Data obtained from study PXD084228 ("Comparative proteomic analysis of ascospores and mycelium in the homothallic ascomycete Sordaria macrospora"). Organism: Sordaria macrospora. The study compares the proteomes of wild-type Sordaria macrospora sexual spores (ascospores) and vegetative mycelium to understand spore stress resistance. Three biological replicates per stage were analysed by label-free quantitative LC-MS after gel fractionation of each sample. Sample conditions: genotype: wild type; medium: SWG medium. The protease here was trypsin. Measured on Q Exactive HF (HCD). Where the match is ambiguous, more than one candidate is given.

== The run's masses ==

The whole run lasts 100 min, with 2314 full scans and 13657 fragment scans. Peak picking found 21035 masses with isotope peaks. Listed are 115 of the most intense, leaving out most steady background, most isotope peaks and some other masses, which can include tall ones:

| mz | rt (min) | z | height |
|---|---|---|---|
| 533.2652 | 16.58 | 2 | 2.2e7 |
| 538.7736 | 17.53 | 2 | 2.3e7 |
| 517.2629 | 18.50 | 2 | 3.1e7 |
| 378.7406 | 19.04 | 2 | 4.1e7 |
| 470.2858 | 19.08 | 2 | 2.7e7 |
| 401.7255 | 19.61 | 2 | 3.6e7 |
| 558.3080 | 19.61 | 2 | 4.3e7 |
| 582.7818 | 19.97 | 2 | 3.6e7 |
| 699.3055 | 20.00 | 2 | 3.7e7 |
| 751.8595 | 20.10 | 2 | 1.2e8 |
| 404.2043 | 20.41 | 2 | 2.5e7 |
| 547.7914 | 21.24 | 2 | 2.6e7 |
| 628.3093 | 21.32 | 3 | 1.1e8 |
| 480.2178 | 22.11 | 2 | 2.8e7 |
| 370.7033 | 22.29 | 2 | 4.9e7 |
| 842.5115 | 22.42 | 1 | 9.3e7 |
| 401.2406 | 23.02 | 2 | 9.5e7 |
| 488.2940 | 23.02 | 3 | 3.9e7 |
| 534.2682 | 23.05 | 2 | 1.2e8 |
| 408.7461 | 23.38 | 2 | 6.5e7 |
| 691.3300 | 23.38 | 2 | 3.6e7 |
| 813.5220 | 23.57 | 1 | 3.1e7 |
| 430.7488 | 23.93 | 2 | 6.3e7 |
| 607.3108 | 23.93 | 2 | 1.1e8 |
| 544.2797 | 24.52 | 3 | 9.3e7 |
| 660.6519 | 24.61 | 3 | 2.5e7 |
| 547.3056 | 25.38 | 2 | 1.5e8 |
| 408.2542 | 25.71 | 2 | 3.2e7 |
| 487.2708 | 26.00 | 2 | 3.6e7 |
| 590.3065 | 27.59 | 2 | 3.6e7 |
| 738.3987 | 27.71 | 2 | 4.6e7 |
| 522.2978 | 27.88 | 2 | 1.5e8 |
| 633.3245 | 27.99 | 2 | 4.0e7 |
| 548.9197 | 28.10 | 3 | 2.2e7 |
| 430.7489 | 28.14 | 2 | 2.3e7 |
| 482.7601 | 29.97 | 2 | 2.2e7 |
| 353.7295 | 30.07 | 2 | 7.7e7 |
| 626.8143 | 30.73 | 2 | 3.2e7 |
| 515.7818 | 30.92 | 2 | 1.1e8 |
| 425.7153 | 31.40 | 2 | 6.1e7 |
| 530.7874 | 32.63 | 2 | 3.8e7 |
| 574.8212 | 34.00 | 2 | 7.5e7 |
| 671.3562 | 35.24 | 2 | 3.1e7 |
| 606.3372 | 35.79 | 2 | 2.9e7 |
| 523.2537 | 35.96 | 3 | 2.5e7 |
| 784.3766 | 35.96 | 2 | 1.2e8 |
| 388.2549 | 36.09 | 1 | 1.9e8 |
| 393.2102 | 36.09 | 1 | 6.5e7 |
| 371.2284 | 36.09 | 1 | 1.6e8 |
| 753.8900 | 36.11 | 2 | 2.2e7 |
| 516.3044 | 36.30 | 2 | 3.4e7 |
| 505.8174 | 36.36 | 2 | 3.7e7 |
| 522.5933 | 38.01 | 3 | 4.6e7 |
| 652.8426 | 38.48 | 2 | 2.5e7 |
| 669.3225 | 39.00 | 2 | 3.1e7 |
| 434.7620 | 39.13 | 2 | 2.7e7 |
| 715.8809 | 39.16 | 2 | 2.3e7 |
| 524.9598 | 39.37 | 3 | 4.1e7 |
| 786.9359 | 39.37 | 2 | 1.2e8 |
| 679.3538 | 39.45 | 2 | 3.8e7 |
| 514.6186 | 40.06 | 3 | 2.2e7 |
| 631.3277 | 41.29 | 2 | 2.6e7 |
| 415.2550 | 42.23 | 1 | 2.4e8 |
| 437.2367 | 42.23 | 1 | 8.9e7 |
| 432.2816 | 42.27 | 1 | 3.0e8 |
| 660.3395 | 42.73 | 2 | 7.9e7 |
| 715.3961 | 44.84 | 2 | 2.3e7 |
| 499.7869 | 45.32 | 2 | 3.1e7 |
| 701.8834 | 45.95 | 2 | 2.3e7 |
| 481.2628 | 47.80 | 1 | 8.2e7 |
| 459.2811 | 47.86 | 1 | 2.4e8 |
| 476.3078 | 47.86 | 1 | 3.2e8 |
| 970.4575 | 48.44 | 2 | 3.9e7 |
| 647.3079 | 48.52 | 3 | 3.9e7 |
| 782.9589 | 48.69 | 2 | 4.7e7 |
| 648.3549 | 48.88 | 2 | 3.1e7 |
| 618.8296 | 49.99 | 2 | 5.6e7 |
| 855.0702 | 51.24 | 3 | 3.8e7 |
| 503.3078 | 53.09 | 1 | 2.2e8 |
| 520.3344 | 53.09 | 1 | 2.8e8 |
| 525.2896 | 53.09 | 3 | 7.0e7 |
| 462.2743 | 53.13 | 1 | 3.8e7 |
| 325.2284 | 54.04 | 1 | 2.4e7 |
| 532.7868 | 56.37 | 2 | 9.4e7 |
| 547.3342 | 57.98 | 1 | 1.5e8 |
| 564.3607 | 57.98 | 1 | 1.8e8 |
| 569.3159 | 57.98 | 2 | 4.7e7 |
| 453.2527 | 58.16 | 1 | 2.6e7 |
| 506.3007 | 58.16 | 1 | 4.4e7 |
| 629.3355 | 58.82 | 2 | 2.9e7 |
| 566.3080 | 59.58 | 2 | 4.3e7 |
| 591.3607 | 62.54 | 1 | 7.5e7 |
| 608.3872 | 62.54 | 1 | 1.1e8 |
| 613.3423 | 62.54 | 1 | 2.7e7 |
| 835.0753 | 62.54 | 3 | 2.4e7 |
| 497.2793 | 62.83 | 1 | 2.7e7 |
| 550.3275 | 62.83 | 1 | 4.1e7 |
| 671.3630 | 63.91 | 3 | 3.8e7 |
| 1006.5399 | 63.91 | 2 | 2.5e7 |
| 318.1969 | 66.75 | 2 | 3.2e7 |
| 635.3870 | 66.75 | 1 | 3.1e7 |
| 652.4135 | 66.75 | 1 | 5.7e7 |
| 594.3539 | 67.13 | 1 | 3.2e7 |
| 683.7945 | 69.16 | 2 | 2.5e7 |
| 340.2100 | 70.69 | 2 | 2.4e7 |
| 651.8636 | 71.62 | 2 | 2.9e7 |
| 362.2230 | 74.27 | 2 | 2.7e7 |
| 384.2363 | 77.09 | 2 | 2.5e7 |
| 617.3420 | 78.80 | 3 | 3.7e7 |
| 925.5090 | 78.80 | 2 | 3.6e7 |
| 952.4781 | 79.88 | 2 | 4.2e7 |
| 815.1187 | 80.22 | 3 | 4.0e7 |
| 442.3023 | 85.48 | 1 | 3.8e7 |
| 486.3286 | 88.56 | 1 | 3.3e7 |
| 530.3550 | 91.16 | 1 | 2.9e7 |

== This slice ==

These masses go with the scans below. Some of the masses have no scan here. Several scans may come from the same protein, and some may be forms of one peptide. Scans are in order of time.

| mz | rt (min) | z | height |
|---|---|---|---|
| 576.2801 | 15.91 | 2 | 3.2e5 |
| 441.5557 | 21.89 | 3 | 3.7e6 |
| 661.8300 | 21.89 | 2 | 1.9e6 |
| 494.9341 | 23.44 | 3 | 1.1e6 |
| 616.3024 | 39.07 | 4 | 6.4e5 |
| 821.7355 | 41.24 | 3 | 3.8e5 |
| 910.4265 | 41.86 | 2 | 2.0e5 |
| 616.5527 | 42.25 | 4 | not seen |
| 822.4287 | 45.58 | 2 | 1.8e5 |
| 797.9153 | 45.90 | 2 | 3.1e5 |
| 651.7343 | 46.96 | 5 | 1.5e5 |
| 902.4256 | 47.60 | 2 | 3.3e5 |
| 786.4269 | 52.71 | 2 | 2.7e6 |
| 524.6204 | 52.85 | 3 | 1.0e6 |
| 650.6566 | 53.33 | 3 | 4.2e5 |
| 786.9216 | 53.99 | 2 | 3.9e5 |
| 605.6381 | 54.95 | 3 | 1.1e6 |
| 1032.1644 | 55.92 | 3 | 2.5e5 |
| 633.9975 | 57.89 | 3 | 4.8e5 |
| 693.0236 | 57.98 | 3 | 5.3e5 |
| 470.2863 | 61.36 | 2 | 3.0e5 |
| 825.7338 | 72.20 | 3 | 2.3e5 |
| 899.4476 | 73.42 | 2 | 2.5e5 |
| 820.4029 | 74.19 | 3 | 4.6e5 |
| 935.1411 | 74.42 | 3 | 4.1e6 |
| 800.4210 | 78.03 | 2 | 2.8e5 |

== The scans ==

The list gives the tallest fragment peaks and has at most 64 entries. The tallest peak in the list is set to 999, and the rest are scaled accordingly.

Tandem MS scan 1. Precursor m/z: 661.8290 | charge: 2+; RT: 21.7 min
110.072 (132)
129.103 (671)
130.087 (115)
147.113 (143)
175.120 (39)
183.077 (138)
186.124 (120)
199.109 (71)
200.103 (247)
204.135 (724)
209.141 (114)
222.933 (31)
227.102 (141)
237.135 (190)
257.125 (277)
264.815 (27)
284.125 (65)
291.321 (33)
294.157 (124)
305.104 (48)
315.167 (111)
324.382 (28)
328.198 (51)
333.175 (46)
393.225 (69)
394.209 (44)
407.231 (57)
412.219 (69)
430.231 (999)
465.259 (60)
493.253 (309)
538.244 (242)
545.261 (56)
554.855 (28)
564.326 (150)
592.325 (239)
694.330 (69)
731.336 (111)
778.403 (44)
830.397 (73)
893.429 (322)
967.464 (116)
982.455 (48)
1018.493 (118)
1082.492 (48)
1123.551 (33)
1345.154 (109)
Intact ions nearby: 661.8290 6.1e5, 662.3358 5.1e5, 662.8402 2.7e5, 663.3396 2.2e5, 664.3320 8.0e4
ID: AQGVHVWDPEGK
Certainty: high
Source protein: Ornithine aminotransferase (SMACR_02234, A0A8S8ZBE3)
Ion assignments:
110.072 → immonium H
129.103 → y1-H2O
130.087 → y1-NH3
147.113 → y1
183.077 → b2-NH3
186.124 → y2-H2O
199.109 → int(PE-CO)
200.103 → b2
204.135 → y2
209.141 → int(VH-CO)
227.102 → int(PE)
237.135 → int(VH)
257.125 → b3
284.125 → int(PEG)
294.157 → int(GVH)
315.167 → y3-H2O
333.175 → y3
393.225 → int(GVHV)
412.219 → y4-H2O
430.231 → y4
465.259 → a5
493.253 → b5
538.244 → int(HVWD)
545.261 → y5
564.326 → a6
592.325 → b6
731.336 → y6
778.403 → b7
830.397 → y7
893.429 → b8
967.464 → y8
1123.551 → y10

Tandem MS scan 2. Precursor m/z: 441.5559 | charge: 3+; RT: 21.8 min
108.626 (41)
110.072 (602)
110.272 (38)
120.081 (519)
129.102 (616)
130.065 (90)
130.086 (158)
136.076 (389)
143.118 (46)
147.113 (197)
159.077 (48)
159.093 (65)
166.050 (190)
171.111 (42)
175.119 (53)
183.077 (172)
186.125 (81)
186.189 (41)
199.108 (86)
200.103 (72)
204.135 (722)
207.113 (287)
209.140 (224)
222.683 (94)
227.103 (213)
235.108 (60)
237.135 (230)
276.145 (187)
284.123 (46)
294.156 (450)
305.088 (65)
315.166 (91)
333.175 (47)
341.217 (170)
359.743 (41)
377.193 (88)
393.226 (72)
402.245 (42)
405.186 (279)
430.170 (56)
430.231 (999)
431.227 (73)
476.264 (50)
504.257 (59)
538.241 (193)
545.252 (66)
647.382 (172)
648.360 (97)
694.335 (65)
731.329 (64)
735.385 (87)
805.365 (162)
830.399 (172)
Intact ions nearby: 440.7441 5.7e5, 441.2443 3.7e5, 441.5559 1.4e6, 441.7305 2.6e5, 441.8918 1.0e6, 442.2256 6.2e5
The same neutral mass as scan 1, at another charge and at about the same time. Shared peaks include that scan's b2, y1, y2, y3, y4, y5, y6 and y7.
ID: AQGVHVWDPEGK
Certainty: high
Source protein: Ornithine aminotransferase (SMACR_02234, A0A8S8ZBE3)
Ion assignments:
110.072 → immonium H
129.102 → y1-H2O
130.086 → y1-NH3
147.113 → y1
159.093 → immonium W
183.077 → b2-NH3
186.125 → y2-H2O
200.103 → b2
204.135 → y2
284.123 → int(PEG)
294.156 → int(GVH)
315.166 → y3-H2O
333.175 → y3
393.226 → int(GVHV)
430.231 → y4
538.241 → int(HVWD)
545.252 → y5
731.329 → y6
830.399 → y7

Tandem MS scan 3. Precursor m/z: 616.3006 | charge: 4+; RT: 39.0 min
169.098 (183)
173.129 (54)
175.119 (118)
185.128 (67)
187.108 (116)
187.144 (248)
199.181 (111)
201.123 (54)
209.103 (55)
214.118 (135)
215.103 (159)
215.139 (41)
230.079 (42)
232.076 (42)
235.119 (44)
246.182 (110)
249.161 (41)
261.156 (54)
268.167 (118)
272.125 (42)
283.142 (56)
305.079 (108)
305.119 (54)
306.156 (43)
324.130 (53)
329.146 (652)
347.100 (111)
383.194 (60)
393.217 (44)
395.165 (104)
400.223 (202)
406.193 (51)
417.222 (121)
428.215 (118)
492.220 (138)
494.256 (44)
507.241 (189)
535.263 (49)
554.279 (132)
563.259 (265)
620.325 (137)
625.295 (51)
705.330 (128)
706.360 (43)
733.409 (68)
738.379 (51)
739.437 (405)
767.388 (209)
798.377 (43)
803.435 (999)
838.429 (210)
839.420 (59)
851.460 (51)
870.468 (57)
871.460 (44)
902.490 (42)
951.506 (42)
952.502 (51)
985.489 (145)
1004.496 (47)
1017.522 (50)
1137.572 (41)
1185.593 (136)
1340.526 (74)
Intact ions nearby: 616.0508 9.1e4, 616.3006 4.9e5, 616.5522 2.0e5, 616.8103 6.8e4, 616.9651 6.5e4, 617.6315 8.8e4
ID: APHADAPSN[+0.9840]GGSTLSLDHLITGSDK
Certainty: fairly high
Source protein: Ornithine aminotransferase (SMACR_02234, A0A8S8ZBE3)
Ion assignments:
169.098 → b2
230.079 → int(N[+0.9840]GG)
306.156 → b3
324.130 → int(HAD)
395.165 → int(HADA)
406.193 → y4
492.220 → b5
507.241 → y5
535.263 → a6
563.259 → b6
620.325 → y6
733.409 → y7
870.468 → y8
985.489 → y9

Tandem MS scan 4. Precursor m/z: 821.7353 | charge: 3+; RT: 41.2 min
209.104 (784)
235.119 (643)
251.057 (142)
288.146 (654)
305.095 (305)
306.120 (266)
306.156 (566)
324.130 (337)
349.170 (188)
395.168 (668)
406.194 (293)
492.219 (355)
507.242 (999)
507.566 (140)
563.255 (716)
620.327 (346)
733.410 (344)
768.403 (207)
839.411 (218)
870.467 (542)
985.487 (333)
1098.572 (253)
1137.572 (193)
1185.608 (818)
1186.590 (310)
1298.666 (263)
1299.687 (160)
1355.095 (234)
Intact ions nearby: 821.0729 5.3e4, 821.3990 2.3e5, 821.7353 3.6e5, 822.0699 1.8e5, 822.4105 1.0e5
ID: APHADAPSN[+0.9840]GGSTLSLDHLITGSDK selected as M+1
Certainty: fairly high
Runners-up: APHADAPSNGGSTLSLDHLITGSDK selected as M+2 [very low]
The extra dalton could be deamidation or an isotope peak.
Source protein: Ornithine aminotransferase (SMACR_02234, A0A8S8ZBE3)
Ion assignments for the leading candidate:
209.104 → int(HA)
235.119 → int(PH)
288.146 → b3-H2O
306.156 → b3
324.130 → int(HAD)
349.170 → y3
395.168 → int(HADA)
406.194 → y4
492.219 → b5
507.242 → y5
563.255 → b6
620.327 → y6
733.410 → y7
870.467 → y8
985.487 → y9
1098.572 → y10
1185.608 → y11

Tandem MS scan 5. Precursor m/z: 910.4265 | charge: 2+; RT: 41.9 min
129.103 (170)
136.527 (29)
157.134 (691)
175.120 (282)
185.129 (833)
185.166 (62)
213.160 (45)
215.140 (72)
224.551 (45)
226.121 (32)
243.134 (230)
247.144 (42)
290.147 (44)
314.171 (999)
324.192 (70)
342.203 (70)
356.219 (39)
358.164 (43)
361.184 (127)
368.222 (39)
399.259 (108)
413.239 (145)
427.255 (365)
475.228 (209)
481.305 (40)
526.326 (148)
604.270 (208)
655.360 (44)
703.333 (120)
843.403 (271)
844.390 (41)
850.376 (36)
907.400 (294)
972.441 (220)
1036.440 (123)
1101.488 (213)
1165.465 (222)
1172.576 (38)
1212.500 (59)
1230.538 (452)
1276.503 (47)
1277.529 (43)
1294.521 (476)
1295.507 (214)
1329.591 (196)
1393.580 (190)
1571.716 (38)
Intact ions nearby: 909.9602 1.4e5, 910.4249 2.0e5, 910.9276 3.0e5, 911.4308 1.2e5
ID: ALELVEEEGM[+15.9949]VENADR
Certainty: high
Source protein: Ornithine aminotransferase (SMACR_02234, A0A8S8ZBE3)
Ion assignments:
157.134 → a2
175.120 → y1
185.129 → b2
185.166 → int(LV-CO)
213.160 → int(LV)
215.140 → int(LE-CO)
243.134 → int(LE)
290.147 → y2
314.171 → b3
324.192 → int(ELV-H2O)
342.203 → int(ELV)
356.219 → int(LEL)
358.164 → int(VEE)
361.184 → y3
399.259 → a4
427.255 → b4
475.228 → y4
526.326 → b5
604.270 → y5
655.360 → b6
703.333 → y6
843.403 → y8-CH4SO
850.376 → y7
907.400 → y8
972.441 → y9-CH4SO
1036.440 → y9
1101.488 → y10-CH4SO
1276.503 → y11-H2O
1294.521 → y11
1329.591 → y12-CH4SO
1393.580 → y12
1571.716 → y14-CH4SO

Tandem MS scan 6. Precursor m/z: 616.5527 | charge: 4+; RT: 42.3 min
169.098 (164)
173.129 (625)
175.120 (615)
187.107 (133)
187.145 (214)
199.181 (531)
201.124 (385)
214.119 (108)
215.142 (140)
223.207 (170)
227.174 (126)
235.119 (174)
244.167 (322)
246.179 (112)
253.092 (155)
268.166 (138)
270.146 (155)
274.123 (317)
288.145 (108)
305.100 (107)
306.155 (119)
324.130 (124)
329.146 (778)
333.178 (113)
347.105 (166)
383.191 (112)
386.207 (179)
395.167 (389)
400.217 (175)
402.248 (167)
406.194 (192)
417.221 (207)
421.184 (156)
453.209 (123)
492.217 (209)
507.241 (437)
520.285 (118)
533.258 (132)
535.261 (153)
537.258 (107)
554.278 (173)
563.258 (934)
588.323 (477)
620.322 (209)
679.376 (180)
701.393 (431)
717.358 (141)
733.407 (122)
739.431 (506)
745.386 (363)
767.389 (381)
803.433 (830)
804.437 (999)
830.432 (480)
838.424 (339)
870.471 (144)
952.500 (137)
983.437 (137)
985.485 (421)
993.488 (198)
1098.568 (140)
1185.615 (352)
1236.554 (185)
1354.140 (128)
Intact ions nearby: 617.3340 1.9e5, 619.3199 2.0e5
ID: APHADAPSN[+0.9840]GGSTLSLDHLITGSDK selected as M+1
Certainty: fairly high
Source protein: Ornithine aminotransferase (SMACR_02234, A0A8S8ZBE3)
Ion assignments:
169.098 → b2
288.145 → b3-H2O
306.155 → b3
324.130 → int(HAD)
395.167 → int(HADA)
406.194 → y4
421.184 → int(PHAD)
453.209 → int(SLDH)
492.217 → b5
507.241 → y5
535.261 → a6
563.258 → b6
620.322 → y6
733.407 → y7
870.471 → y8
985.485 → y9
1098.568 → y10
1185.615 → y11

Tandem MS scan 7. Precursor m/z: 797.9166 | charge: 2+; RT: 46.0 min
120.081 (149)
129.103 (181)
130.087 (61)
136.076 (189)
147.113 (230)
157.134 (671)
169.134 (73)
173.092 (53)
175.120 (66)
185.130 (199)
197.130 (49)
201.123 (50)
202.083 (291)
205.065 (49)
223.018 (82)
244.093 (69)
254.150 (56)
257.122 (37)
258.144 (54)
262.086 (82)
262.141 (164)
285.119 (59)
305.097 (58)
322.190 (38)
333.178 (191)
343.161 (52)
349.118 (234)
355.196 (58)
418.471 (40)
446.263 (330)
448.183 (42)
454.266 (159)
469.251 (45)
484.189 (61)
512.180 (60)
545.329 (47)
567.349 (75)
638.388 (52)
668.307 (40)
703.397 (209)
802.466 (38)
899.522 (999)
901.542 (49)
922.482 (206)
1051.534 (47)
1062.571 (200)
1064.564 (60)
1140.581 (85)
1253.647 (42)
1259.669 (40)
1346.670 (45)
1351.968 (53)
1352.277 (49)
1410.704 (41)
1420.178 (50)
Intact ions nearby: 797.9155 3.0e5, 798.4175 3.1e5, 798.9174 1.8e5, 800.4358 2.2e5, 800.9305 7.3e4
ID: AISGGM[+15.9949]YPVSAVLADK
Certainty: high
Source protein: Ornithine aminotransferase (SMACR_02234, A0A8S8ZBE3)
Ion assignments:
129.103 → y1-H2O
130.087 → y1-NH3
136.076 → immonium Y
147.113 → y1
157.134 → a2
169.134 → int(PV-CO)
185.130 → b2
197.130 → int(PV)
201.123 → int(IS)
202.083 → int(SGG)
205.065 → int(GM[+15.9949])
254.150 → b3-H2O
258.144 → int(ISG)
262.086 → int(GGM[+15.9949])
262.141 → y2
333.178 → y3
349.118 → int(SGGM[+15.9949])
355.196 → int(PVSA)
446.263 → y4
454.266 → int(PVSAV)
545.329 → y5
567.349 → int(PVSAVL)
703.397 → y7
802.466 → y8
899.522 → y9
1062.571 → y10
1259.669 → y13-CH4SO
1410.704 → y14

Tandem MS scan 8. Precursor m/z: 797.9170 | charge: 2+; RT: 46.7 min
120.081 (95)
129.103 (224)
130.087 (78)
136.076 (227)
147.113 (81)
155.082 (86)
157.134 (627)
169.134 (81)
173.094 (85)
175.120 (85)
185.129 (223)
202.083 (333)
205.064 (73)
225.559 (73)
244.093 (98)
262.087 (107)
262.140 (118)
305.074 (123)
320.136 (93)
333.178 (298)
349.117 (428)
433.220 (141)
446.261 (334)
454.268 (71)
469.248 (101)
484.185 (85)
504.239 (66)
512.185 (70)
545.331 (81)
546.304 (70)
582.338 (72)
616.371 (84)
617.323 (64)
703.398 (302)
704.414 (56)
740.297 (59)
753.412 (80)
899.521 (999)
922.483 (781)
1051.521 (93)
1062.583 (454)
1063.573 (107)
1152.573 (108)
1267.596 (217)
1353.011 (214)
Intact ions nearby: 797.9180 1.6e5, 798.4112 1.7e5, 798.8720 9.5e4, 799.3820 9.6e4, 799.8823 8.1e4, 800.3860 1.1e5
Same precursor as scan 7. The peaks in common include that scan's y1, y2, y3, y4, y5, y7, y9 and y10.
ID: AISGGM[+15.9949]YPVSAVLADK
Certainty: high
Source protein: Ornithine aminotransferase (SMACR_02234, A0A8S8ZBE3)
Ion assignments:
129.103 → y1-H2O
130.087 → y1-NH3
136.076 → immonium Y
147.113 → y1
157.134 → a2
185.129 → b2
202.083 → int(SGG)
205.064 → int(GM[+15.9949])
262.087 → int(GGM[+15.9949])
262.140 → y2
333.178 → y3
349.117 → int(SGGM[+15.9949])
446.261 → y4
454.268 → int(PVSAV)
545.331 → y5
616.371 → y6
703.398 → y7
899.521 → y9
1062.583 → y10
Likely interfering peptide: AEQDTEPNELFFR/2 at m/z 798.36, with y1 175.120, y4 582.338, y7 922.483, y8 1051.521, y9 1152.573, y10 1267.596

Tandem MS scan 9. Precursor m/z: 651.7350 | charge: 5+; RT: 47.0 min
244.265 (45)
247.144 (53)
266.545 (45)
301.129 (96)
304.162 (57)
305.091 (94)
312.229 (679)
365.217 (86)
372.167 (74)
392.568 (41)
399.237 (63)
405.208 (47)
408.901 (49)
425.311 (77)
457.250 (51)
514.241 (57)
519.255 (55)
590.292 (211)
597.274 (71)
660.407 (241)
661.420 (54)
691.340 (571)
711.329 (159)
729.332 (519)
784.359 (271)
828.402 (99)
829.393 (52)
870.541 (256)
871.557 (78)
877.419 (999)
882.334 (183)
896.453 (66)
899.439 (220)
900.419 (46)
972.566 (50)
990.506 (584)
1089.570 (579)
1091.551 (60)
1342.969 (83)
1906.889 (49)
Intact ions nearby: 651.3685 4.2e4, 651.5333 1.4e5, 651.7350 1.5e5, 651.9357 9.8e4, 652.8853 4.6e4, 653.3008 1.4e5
ID: YHAAATNVAIAAENEYAAHNYHPLPVVFAK selected as M+2
Certainty: medium
Runners-up: YHAAATNVAIAAEN[+0.9840]EYAAHNYHPLPVVFAK selected as M+1 [very low]
The extra dalton could be deamidation or an isotope peak.
Source protein: Ornithine aminotransferase (SMACR_02234, A0A8S8ZBE3)
Ion assignments for the leading candidate:
301.129 → b2
365.217 → y3
372.167 → b3
514.241 → b5
597.274 → b6-H2O
660.407 → y6
711.329 → b7-H2O
729.332 → b7
828.402 → b8
870.541 → y8
899.439 → b9

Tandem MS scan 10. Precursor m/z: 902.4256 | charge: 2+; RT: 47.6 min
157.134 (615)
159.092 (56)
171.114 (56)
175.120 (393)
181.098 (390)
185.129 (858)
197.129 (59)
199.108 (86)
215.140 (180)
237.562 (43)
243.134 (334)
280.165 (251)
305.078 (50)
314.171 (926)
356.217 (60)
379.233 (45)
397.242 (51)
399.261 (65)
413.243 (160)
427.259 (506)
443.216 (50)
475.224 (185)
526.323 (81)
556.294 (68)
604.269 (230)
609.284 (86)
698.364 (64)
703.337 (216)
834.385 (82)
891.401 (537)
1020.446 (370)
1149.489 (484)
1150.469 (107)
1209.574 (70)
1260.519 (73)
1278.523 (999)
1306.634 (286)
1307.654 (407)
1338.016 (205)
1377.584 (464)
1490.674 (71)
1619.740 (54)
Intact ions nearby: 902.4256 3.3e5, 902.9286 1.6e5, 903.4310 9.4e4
Against scan 5, the neutral mass is about 16.00 Da lighter. The peaks in common include that scan's b2, b3, b4, b5, y1, y4, y5 and y6. Moved by the same mass: that scan's y7 to 834.385, y8 to 891.401, y9 to 1020.446, y11 to 1278.523, y12 to 1377.584.
ID: ALELVEEEGMVENADR
Certainty: high
Source protein: Ornithine aminotransferase (SMACR_02234, A0A8S8ZBE3)
Ion assignments:
157.134 → a2
175.120 → y1
185.129 → b2
215.140 → int(LE-CO)
243.134 → int(LE)
314.171 → b3
356.217 → int(LEL)
399.261 → a4
427.259 → b4
475.224 → y4
526.323 → b5
604.269 → y5
703.337 → y6
834.385 → y7
891.401 → y8
1020.446 → y9
1149.489 → y10
1260.519 → y11-H2O
1278.523 → y11
1377.584 → y12
1490.674 → y13
1619.740 → y14

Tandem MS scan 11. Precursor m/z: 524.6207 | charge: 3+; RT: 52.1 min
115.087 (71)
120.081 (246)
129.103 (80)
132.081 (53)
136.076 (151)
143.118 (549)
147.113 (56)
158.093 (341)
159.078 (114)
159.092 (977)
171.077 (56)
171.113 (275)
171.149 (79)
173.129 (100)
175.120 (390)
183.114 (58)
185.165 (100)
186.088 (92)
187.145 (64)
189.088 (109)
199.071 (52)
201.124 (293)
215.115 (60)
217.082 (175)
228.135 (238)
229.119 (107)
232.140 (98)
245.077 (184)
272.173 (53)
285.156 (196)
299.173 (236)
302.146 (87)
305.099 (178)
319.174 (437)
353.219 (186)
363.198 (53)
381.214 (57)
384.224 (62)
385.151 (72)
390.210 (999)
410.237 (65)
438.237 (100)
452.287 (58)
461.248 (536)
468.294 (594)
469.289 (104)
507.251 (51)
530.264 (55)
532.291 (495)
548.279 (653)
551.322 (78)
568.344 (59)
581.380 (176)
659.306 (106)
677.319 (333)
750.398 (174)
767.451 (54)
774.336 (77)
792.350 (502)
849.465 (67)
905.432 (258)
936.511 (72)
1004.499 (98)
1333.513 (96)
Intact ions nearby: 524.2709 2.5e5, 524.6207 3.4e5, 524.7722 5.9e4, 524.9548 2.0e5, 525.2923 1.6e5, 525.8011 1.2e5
ID: GLLNAVVIDESAASGR
Certainty: high
Source protein: Ornithine aminotransferase (SMACR_02234, A0A8S8ZBE3)
Ion assignments:
143.118 → a2
158.093 → y1-NH3
159.078 → int(SA)
171.113 → b2
175.120 → y1
186.088 → int(NA)
189.088 → int(ES-CO)
199.071 → int(ES-H2O)
201.124 → int(ID-CO)
215.115 → y2-NH3
217.082 → int(ES)
228.135 → int(LN)
229.119 → int(ID)
232.140 → y2
245.077 → int(DE)
285.156 → int(NAV)
299.173 → int(LNA)
302.146 → y3-NH3
319.174 → y3
381.214 → b4-NH3
384.224 → int(NAVV)
390.210 → y4
461.248 → y5
530.264 → y6-H2O
548.279 → y6
551.322 → b6-NH3
568.344 → b6
659.306 → y7-H2O
677.319 → y7
774.336 → y8-H2O
792.350 → y8
905.432 → y9
1004.499 → y10

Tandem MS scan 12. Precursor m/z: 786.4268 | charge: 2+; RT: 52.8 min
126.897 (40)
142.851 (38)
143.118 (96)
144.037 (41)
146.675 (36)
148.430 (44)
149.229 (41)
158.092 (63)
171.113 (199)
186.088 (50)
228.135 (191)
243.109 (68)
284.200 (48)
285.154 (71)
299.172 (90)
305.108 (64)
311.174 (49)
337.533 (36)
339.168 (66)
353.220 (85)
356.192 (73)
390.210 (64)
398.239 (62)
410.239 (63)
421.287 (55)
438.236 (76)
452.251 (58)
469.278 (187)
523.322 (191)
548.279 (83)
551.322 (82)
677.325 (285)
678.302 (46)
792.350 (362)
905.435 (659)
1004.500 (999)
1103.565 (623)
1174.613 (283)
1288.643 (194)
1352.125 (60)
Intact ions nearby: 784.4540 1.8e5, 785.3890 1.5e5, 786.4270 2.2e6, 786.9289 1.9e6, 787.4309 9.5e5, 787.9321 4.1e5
The same neutral mass as scan 11, at another charge. Recurring here: that scan's b2, y4, y6, y7, y8, y9 and y10.
ID: GLLNAVVIDESAASGR
Certainty: high
Source protein: Ornithine aminotransferase (SMACR_02234, A0A8S8ZBE3)
Ion assignments:
143.118 → a2
158.092 → y1-NH3
171.113 → b2
186.088 → int(NA)
228.135 → int(LN)
284.200 → b3
285.154 → int(NAV)
299.172 → int(LNA)
390.210 → y4
398.239 → b4
452.251 → b5-NH3
469.278 → b5
548.279 → y6
551.322 → b6-NH3
677.325 → y7
792.350 → y8
905.435 → y9
1004.500 → y10
1103.565 → y11
1174.613 → y12
1288.643 → y13

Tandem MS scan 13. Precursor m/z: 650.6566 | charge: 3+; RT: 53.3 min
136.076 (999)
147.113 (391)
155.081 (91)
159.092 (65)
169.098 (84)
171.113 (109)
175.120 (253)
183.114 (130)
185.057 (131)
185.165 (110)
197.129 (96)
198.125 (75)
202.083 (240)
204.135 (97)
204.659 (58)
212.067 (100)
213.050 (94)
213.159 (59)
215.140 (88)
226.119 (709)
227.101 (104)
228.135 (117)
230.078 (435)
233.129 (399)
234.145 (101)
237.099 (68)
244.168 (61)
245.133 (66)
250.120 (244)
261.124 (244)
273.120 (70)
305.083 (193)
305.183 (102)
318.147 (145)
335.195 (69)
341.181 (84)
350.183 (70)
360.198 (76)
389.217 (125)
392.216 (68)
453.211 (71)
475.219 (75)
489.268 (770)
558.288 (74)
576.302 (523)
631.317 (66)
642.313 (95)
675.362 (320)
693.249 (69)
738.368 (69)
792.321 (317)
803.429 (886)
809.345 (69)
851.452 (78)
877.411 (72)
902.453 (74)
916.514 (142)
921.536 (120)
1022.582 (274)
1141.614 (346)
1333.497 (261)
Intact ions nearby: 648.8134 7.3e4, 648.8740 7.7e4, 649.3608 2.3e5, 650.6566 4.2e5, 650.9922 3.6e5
ID: DNYGPYVPQIGAVSPSTGK
Certainty: high
Source protein: Ornithine aminotransferase (SMACR_02234, A0A8S8ZBE3)
Ion assignments:
136.076 → immonium Y
147.113 → y1
155.081 → int(GP)
171.113 → int(IG)
197.129 → int(VP)
198.125 → int(PQ-CO)
202.083 → a2
204.135 → y2
212.067 → b2-H2O
213.050 → b2-NH3
226.119 → int(PQ)
228.135 → int(GAV)
230.078 → b2
233.129 → int(PY-CO)
261.124 → int(PY)
305.183 → y3
318.147 → int(YGP)
392.216 → y4
489.268 → y5
558.288 → y6-H2O
576.302 → y6
675.362 → y7
693.249 → b6-NH3
792.321 → b7-NH3
803.429 → y9
809.345 → b7
916.514 → y10
1141.614 → y12

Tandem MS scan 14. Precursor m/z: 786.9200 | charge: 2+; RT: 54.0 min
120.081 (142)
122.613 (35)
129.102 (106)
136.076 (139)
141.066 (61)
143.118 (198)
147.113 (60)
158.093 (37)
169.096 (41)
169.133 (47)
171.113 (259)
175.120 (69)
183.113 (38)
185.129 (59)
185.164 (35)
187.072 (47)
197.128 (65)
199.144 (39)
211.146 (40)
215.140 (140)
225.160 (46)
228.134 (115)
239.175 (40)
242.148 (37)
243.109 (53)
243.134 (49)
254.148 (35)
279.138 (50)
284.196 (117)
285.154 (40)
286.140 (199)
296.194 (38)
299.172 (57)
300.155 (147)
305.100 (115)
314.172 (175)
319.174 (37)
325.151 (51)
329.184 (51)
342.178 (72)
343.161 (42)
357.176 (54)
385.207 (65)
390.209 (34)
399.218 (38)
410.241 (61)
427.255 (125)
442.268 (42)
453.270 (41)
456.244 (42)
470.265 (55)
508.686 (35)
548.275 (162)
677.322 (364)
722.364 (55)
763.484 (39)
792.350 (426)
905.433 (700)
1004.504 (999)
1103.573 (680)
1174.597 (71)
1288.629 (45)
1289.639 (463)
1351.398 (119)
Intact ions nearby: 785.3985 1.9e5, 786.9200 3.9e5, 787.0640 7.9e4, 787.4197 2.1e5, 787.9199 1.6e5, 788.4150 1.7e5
Relative to scan 11, the neutral mass is about 0.99 Da heavier. Shared peaks include that scan's y1, y3, y4, y6, y7, y8, y9 and y10.
ID: GLLN[+0.9840]AVVIDESAASGR
Certainty: high
Source protein: Ornithine aminotransferase (SMACR_02234, A0A8S8ZBE3)
Ion assignments:
143.118 → a2
158.093 → y1-NH3
171.113 → b2
175.120 → y1
187.072 → int(N[+0.9840]A)
199.144 → int(VV)
284.196 → b3
286.140 → int(N[+0.9840]AV)
300.155 → int(LN[+0.9840]A)
319.174 → y3
385.207 → int(N[+0.9840]AVV)
390.209 → y4
399.218 → b4
427.255 → int(VVID)
442.268 → a5
470.265 → b5
548.275 → y6
677.322 → y7
763.484 → b8-H2O
792.350 → y8
905.433 → y9
1004.504 → y10
1103.573 → y11
1174.597 → y12
1289.639 → y13

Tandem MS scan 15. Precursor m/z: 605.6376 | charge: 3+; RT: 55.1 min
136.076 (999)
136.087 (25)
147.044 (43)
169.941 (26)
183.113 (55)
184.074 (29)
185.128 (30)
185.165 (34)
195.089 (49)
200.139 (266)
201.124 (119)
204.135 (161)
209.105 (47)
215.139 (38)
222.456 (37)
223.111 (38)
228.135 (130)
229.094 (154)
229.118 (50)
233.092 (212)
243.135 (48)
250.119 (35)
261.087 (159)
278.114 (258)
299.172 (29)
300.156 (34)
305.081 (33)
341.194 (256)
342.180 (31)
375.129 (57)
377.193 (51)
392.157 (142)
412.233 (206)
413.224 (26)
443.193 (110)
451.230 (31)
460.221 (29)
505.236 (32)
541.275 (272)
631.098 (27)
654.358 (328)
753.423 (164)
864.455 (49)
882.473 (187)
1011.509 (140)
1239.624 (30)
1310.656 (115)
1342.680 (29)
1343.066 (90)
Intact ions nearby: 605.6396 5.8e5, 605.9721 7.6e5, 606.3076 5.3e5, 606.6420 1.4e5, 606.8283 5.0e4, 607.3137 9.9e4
ID: YNNIADLEEVLEAHGK
Certainty: high
Source protein: Ornithine aminotransferase (SMACR_02234, A0A8S8ZBE3)
Ion assignments:
136.076 → immonium Y
185.128 → int(IA)
195.089 → int(HG)
200.139 → int(NI-CO)
201.124 → int(DL-CO)
204.135 → y2
209.105 → int(AH)
215.139 → int(LE-CO)
228.135 → int(NI)
229.094 → int(NN)
229.118 → int(DL)
243.135 → int(LE)
250.119 → a2
261.087 → b2-NH3
278.114 → b2
299.172 → int(NIA)
300.156 → int(IAD)
341.194 → y3
342.180 → int(NNI)
375.129 → b3-NH3
392.157 → b3
412.233 → y4
451.230 → int(LEAH)
505.236 → b4
541.275 → y5
654.358 → y6
753.423 → y7
864.455 → y8-H2O
882.473 → y8
1011.509 → y9
1239.624 → y11
1310.656 → y12

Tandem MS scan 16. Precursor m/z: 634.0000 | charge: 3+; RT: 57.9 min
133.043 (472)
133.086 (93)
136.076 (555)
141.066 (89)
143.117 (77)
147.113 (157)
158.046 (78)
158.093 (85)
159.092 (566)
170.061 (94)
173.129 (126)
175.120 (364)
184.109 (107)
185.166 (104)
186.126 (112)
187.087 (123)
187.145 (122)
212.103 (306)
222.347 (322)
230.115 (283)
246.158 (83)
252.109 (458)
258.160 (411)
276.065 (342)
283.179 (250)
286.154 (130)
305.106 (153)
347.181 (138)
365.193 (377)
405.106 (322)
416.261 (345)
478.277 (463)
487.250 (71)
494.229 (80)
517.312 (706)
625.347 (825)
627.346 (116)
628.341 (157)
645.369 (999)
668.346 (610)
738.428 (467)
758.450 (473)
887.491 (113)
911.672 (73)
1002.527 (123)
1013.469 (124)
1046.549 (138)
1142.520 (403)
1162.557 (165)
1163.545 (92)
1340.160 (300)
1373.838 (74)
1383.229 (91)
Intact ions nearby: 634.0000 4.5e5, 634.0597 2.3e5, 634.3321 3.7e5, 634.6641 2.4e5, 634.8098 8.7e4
ID: HNILFIC[+57.0215]DEIQTGIAR
Certainty: high
Source protein: Ornithine aminotransferase (SMACR_02234, A0A8S8ZBE3)
Ion assignments:
133.043 → immonium C(cam)
158.093 → y1-NH3
175.120 → y1
212.103 → int(QT-H2O)
230.115 → int(QT)
246.158 → y2
252.109 → b2
276.065 → int(C[+57.0215]D)
347.181 → b3-H2O
365.193 → b3
405.106 → int(C[+57.0215]DE)
416.261 → y4
478.277 → b4
517.312 → y5
625.347 → b5
627.346 → y6-H2O
628.341 → y6-NH3
645.369 → y6
738.428 → b6
758.450 → y7
887.491 → y8
1002.527 → y9
1013.469 → b8
1142.520 → b9
1162.557 → y10

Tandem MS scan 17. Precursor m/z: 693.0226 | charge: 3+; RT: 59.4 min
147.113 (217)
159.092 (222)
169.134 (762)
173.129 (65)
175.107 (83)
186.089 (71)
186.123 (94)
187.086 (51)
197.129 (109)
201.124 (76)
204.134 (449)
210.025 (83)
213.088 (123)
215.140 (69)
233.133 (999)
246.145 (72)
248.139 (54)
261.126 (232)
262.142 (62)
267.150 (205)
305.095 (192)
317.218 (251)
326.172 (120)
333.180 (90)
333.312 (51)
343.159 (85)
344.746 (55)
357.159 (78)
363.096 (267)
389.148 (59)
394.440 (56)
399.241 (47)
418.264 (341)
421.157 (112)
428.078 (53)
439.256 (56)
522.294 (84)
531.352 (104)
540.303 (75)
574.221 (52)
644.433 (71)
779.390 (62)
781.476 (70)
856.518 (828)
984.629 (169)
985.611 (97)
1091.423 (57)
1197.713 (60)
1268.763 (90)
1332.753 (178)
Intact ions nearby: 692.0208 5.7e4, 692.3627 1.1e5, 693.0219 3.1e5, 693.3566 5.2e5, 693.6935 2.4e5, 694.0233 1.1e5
ID: M[+15.9949]LC[+57.0215]SDWANVKPDIITLGK
Certainty: high
Source protein: Ornithine aminotransferase (SMACR_02234, A0A8S8ZBE3)
Ion assignments:
147.113 → y1
159.092 → immonium W
186.089 → int(AN)
186.123 → y2-H2O
197.129 → b2-CH4SO
201.124 → y4-NH3^2
204.134 → y2
213.088 → int(PD)
215.140 → int(IT)
233.133 → a2
261.126 → b2
317.218 → y3
326.172 → int(PDI)
357.159 → b3-CH4SO
363.096 → int(C[+57.0215]SD)
389.148 → int(SDW)
418.264 → y4
421.157 → b3
439.256 → int(PDII)
531.352 → y5
540.303 → int(PDIIT)
644.433 → y6
856.518 → y8
1197.713 → y11
1268.763 → y12

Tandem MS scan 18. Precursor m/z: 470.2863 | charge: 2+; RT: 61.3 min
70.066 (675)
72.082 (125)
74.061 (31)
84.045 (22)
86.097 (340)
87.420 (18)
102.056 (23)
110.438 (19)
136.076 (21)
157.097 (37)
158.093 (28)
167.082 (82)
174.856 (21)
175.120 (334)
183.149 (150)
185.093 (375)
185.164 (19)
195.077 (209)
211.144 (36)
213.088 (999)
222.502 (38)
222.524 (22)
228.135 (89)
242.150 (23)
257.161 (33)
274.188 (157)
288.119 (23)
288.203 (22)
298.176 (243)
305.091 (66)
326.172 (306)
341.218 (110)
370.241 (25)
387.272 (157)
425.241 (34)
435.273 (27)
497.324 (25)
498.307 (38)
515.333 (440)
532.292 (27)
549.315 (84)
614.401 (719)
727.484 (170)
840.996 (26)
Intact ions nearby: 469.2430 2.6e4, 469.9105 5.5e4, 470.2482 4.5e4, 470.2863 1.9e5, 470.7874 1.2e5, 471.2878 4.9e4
ID: [+27.9949]-SPIVQLVR
Certainty: fairly high
Source protein: Ornithine aminotransferase (SMACR_02234, A0A8S8ZBE3)
Ion assignments:
70.066 → immonium P
72.082 → immonium V
84.045 → immonium Q-NH3
86.097 → immonium L/I
158.093 → y1-NH3
175.120 → y1
183.149 → int(PI-CO)
185.093 → a2
195.077 → b2-H2O
211.144 → int(PI)
213.088 → b2
228.135 → int(VQ)
242.150 → int(QL)
257.161 → y2-NH3
274.188 → y2
298.176 → a3
326.172 → b3
341.218 → int(IVQ)
387.272 → y3
425.241 → b4
497.324 → y4-H2O
498.307 → y4-NH3
515.333 → y4
614.401 → y5
727.484 → y6

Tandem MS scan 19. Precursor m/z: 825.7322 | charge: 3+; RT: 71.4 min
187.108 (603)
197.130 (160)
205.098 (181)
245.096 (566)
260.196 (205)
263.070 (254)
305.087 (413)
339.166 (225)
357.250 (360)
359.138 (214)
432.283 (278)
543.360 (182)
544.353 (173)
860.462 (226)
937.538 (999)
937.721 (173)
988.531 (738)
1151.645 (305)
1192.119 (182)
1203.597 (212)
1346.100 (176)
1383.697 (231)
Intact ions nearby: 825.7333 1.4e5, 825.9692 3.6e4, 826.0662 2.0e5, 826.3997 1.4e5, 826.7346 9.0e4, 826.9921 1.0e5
ID: SVFGYDM[+15.9949]VLPM[+15.9949]NTGAEAVETAIK
Certainty: low
Source protein: Ornithine aminotransferase (SMACR_02234, A0A8S8ZBE3), if the peptide is right
Ion assignments:
187.108 → b2
260.196 → y2
359.138 → int(PM[+15.9949]N)
432.283 → y4
860.462 → y8
988.531 → y10

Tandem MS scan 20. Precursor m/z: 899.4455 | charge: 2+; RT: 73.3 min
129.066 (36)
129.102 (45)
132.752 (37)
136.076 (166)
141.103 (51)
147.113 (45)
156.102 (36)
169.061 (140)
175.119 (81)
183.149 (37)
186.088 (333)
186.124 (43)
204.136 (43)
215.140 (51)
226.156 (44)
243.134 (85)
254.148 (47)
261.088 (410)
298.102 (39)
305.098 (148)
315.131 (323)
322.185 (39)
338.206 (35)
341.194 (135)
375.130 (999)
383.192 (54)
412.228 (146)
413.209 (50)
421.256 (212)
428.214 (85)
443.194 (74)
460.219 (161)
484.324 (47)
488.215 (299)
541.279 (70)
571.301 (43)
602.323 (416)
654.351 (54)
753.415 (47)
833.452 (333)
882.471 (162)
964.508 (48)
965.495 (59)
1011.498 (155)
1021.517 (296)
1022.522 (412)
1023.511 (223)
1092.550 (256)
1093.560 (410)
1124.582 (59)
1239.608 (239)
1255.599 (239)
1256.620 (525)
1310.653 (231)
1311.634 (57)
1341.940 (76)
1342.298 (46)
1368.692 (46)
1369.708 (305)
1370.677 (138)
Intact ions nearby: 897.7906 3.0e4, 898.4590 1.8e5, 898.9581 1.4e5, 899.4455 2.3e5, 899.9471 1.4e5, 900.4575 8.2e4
Against scan 15, the neutral mass is about 17.01 Da lighter. The peaks in common include scan 15's y4, y5, y6, y7, y8, y9, y11 and y12. Moved by the same mass: that scan's b4 to 488.215.
ID: YN[-17.0265]NIADLEEVLEAHGK
Certainty: medium
Source protein: Ornithine aminotransferase (SMACR_02234, A0A8S8ZBE3), if the peptide is right
Ion assignments:
129.102 → y1-H2O
136.076 → immonium Y
147.113 → y1
186.124 → y2-H2O
204.136 → y2
261.088 → b2
341.194 → y3
375.130 → b3
412.228 → y4
460.219 → a4
488.215 → b4
541.279 → y5
654.351 → y6
753.415 → y7
882.471 → y8
1011.498 → y9
1124.582 → y10
1239.608 → y11
1310.653 → y12

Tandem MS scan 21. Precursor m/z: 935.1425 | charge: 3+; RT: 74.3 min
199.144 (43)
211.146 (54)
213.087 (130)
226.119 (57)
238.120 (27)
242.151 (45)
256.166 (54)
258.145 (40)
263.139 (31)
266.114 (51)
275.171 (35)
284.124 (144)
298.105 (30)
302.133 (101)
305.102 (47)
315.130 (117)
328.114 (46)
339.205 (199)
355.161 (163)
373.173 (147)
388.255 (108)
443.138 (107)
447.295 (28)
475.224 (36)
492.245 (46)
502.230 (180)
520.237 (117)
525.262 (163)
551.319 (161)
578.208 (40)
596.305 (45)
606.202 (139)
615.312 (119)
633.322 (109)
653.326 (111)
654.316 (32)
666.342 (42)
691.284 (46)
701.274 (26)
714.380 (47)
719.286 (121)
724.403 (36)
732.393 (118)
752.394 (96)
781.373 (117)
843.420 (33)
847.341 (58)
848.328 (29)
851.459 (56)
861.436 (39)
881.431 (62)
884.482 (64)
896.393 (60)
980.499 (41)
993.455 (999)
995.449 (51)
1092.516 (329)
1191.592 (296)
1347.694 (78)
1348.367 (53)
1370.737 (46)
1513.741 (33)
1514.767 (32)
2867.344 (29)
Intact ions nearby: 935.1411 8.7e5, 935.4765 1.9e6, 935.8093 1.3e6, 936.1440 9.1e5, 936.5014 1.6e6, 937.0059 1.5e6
ID: ETAAFIVEPIQGEAGVVVPDDDYLQK
Certainty: high
Source protein: Ornithine aminotransferase (SMACR_02234, A0A8S8ZBE3)
Ion assignments:
199.144 → int(VV)
211.146 → int(PI)
213.087 → b2-H2O
242.151 → int(IQ)
256.166 → int(GVV)
258.145 → y2-NH3
275.171 → y2
284.124 → b3-H2O
302.133 → b3
315.130 → int(QGE)
328.114 → int(PDD)
339.205 → int(PIQ)
355.161 → b4-H2O
373.173 → b4
388.255 → y3
443.138 → int(PDDD)
492.245 → a5
502.230 → b5-H2O
520.237 → b5
551.319 → y4
596.305 → y10^2
606.202 → int(PDDDY)
615.312 → b6-H2O
633.322 → b6
666.342 → y5
714.380 → b7-H2O
719.286 → int(PDDDYL)
732.393 → b7
781.373 → y6
843.420 → b8-H2O
861.436 → b8
896.393 → y7
993.455 → y8
1092.516 → y9
1191.592 → y10
1347.694 → y12
1513.741 → b15

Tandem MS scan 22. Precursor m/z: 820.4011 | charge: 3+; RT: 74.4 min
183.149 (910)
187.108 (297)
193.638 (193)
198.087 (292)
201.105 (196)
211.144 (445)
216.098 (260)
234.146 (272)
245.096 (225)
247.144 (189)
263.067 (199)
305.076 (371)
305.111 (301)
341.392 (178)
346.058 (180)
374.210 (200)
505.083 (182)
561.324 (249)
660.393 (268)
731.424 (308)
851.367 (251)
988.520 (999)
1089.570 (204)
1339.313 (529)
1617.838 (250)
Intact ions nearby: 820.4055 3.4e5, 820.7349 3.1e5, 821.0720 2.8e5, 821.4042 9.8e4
ID: SVFGYDM[+15.9949]VLPMNTGAEAVETAIK
Certainty: low
Runners-up: SVFGYDMVLPM[+15.9949]NTGAEAVETAIK [low]
The fragments leave the site open.
Source protein: Ornithine aminotransferase (SMACR_02234, A0A8S8ZBE3)
Ion assignments for the leading candidate:
187.108 → b2
561.324 → y5
660.393 → y6
731.424 → y7
988.520 → y10
1089.570 → y11

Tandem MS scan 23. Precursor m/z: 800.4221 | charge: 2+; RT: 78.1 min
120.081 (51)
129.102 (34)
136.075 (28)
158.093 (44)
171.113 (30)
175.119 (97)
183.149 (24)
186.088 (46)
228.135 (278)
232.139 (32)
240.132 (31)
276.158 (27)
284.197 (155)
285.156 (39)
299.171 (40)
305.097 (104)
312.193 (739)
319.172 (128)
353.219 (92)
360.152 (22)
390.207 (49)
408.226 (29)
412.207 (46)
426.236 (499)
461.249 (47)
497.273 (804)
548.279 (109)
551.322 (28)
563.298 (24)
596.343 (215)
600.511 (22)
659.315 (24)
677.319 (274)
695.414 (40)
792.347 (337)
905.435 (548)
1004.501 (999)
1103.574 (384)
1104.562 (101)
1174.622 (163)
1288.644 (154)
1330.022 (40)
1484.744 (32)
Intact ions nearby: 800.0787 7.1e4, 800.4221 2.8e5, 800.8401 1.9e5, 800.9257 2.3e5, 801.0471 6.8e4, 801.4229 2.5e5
Relative to scan 11, this peptide measures about 27.99 Da heavier. Shared peaks include scan 11's y3, y4, y5, y6, y7, y8, y9 and y10. Moved by the same mass: scan 11's b6 to 596.343.
ID: [+27.9949]-GLLNAVVIDESAASGR
Certainty: fairly high
Source protein: Ornithine aminotransferase (SMACR_02234, A0A8S8ZBE3)
Ion assignments:
158.093 → y1-NH3
171.113 → a2
175.119 → y1
186.088 → int(NA)
228.135 → int(LN)
232.139 → y2
284.197 → a3
285.156 → int(NAV)
299.171 → int(LNA)
312.193 → b3
319.172 → y3
390.207 → y4
408.226 → b4-H2O
426.236 → b4
461.249 → y5
497.273 → b5
548.279 → y6
596.343 → b6
659.315 → y7-H2O
677.319 → y7
695.414 → b7
792.347 → y8
905.435 → y9
1004.501 → y10
1103.574 → y11
1174.622 → y12
1288.644 → y13

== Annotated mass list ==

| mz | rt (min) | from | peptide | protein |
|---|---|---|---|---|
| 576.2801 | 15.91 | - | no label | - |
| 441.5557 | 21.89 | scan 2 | AQGVHVWDPEGK | Ornithine aminotransferase (A0A8S8ZBE3) |
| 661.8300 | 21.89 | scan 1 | AQGVHVWDPEGK | Ornithine aminotransferase (A0A8S8ZBE3) |
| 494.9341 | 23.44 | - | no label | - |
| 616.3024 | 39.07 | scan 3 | APHADAPSN[+0.9840]GGSTLSLDHLITGSDK | Ornithine aminotransferase (A0A8S8ZBE3) |
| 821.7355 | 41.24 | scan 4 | APHADAPSN[+0.9840]GGSTLSLDHLITGSDK selected as M+1 | Ornithine aminotransferase (A0A8S8ZBE3) |
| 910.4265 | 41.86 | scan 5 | ALELVEEEGM[+15.9949]VENADR | Ornithine aminotransferase (A0A8S8ZBE3) |
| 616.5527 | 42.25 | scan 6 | APHADAPSN[+0.9840]GGSTLSLDHLITGSDK selected as M+1 | Ornithine aminotransferase (A0A8S8ZBE3) |
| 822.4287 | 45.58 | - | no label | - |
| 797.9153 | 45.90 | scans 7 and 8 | AISGGM[+15.9949]YPVSAVLADK | Ornithine aminotransferase (A0A8S8ZBE3) |
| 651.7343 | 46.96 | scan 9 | YHAAATNVAIAAENEYAAHNYHPLPVVFAK selected as M+2 (uncertain) | Ornithine aminotransferase (A0A8S8ZBE3) |
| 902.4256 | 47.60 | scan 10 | ALELVEEEGMVENADR | Ornithine aminotransferase (A0A8S8ZBE3) |
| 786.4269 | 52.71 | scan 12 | GLLNAVVIDESAASGR | Ornithine aminotransferase (A0A8S8ZBE3) |
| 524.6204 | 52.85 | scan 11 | GLLNAVVIDESAASGR | Ornithine aminotransferase (A0A8S8ZBE3) |
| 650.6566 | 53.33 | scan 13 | DNYGPYVPQIGAVSPSTGK | Ornithine aminotransferase (A0A8S8ZBE3) |
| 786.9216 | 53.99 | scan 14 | GLLN[+0.9840]AVVIDESAASGR | Ornithine aminotransferase (A0A8S8ZBE3) |
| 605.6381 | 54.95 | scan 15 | YNNIADLEEVLEAHGK | Ornithine aminotransferase (A0A8S8ZBE3) |
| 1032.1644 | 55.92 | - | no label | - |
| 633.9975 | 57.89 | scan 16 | HNILFIC[+57.0215]DEIQTGIAR | Ornithine aminotransferase (A0A8S8ZBE3) |
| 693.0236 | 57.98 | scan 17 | M[+15.9949]LC[+57.0215]SDWANVKPDIITLGK | Ornithine aminotransferase (A0A8S8ZBE3) |
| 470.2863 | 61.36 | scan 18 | [+27.9949]-SPIVQLVR | Ornithine aminotransferase (A0A8S8ZBE3) |
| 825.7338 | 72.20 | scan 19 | SVFGYDM[+15.9949]VLPM[+15.9949]NTGAEAVETAIK (uncertain) | Ornithine aminotransferase (A0A8S8ZBE3), if the peptide is right |
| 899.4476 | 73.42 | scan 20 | YN[-17.0265]NIADLEEVLEAHGK (uncertain) | Ornithine aminotransferase (A0A8S8ZBE3), if the peptide is right |
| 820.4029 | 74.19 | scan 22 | SVFGYDM[+15.9949]VLPMNTGAEAVETAIK (site uncertain) | Ornithine aminotransferase (A0A8S8ZBE3) |
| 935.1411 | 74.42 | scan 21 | ETAAFIVEPIQGEAGVVVPDDDYLQK | Ornithine aminotransferase (A0A8S8ZBE3) |
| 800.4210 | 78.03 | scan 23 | [+27.9949]-GLLNAVVIDESAASGR | Ornithine aminotransferase (A0A8S8ZBE3) |

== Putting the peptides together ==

- Scans 1, 2, 3, 4, 5, 6, 7, 8, 9, 10, 11, 12, 13, 14, 15, 16, 17, 18, 21, 22 and 23: 13 peptides of Ornithine aminotransferase (SMACR_02234, A0A8S8ZBE3). These scans cover residues 2-68, 121-143, 187-205, 209-250, 258-273, 277-310, 338-353, 367-374 and 377-392 of its 452 residues. Scans 19 and 20 may belong here too.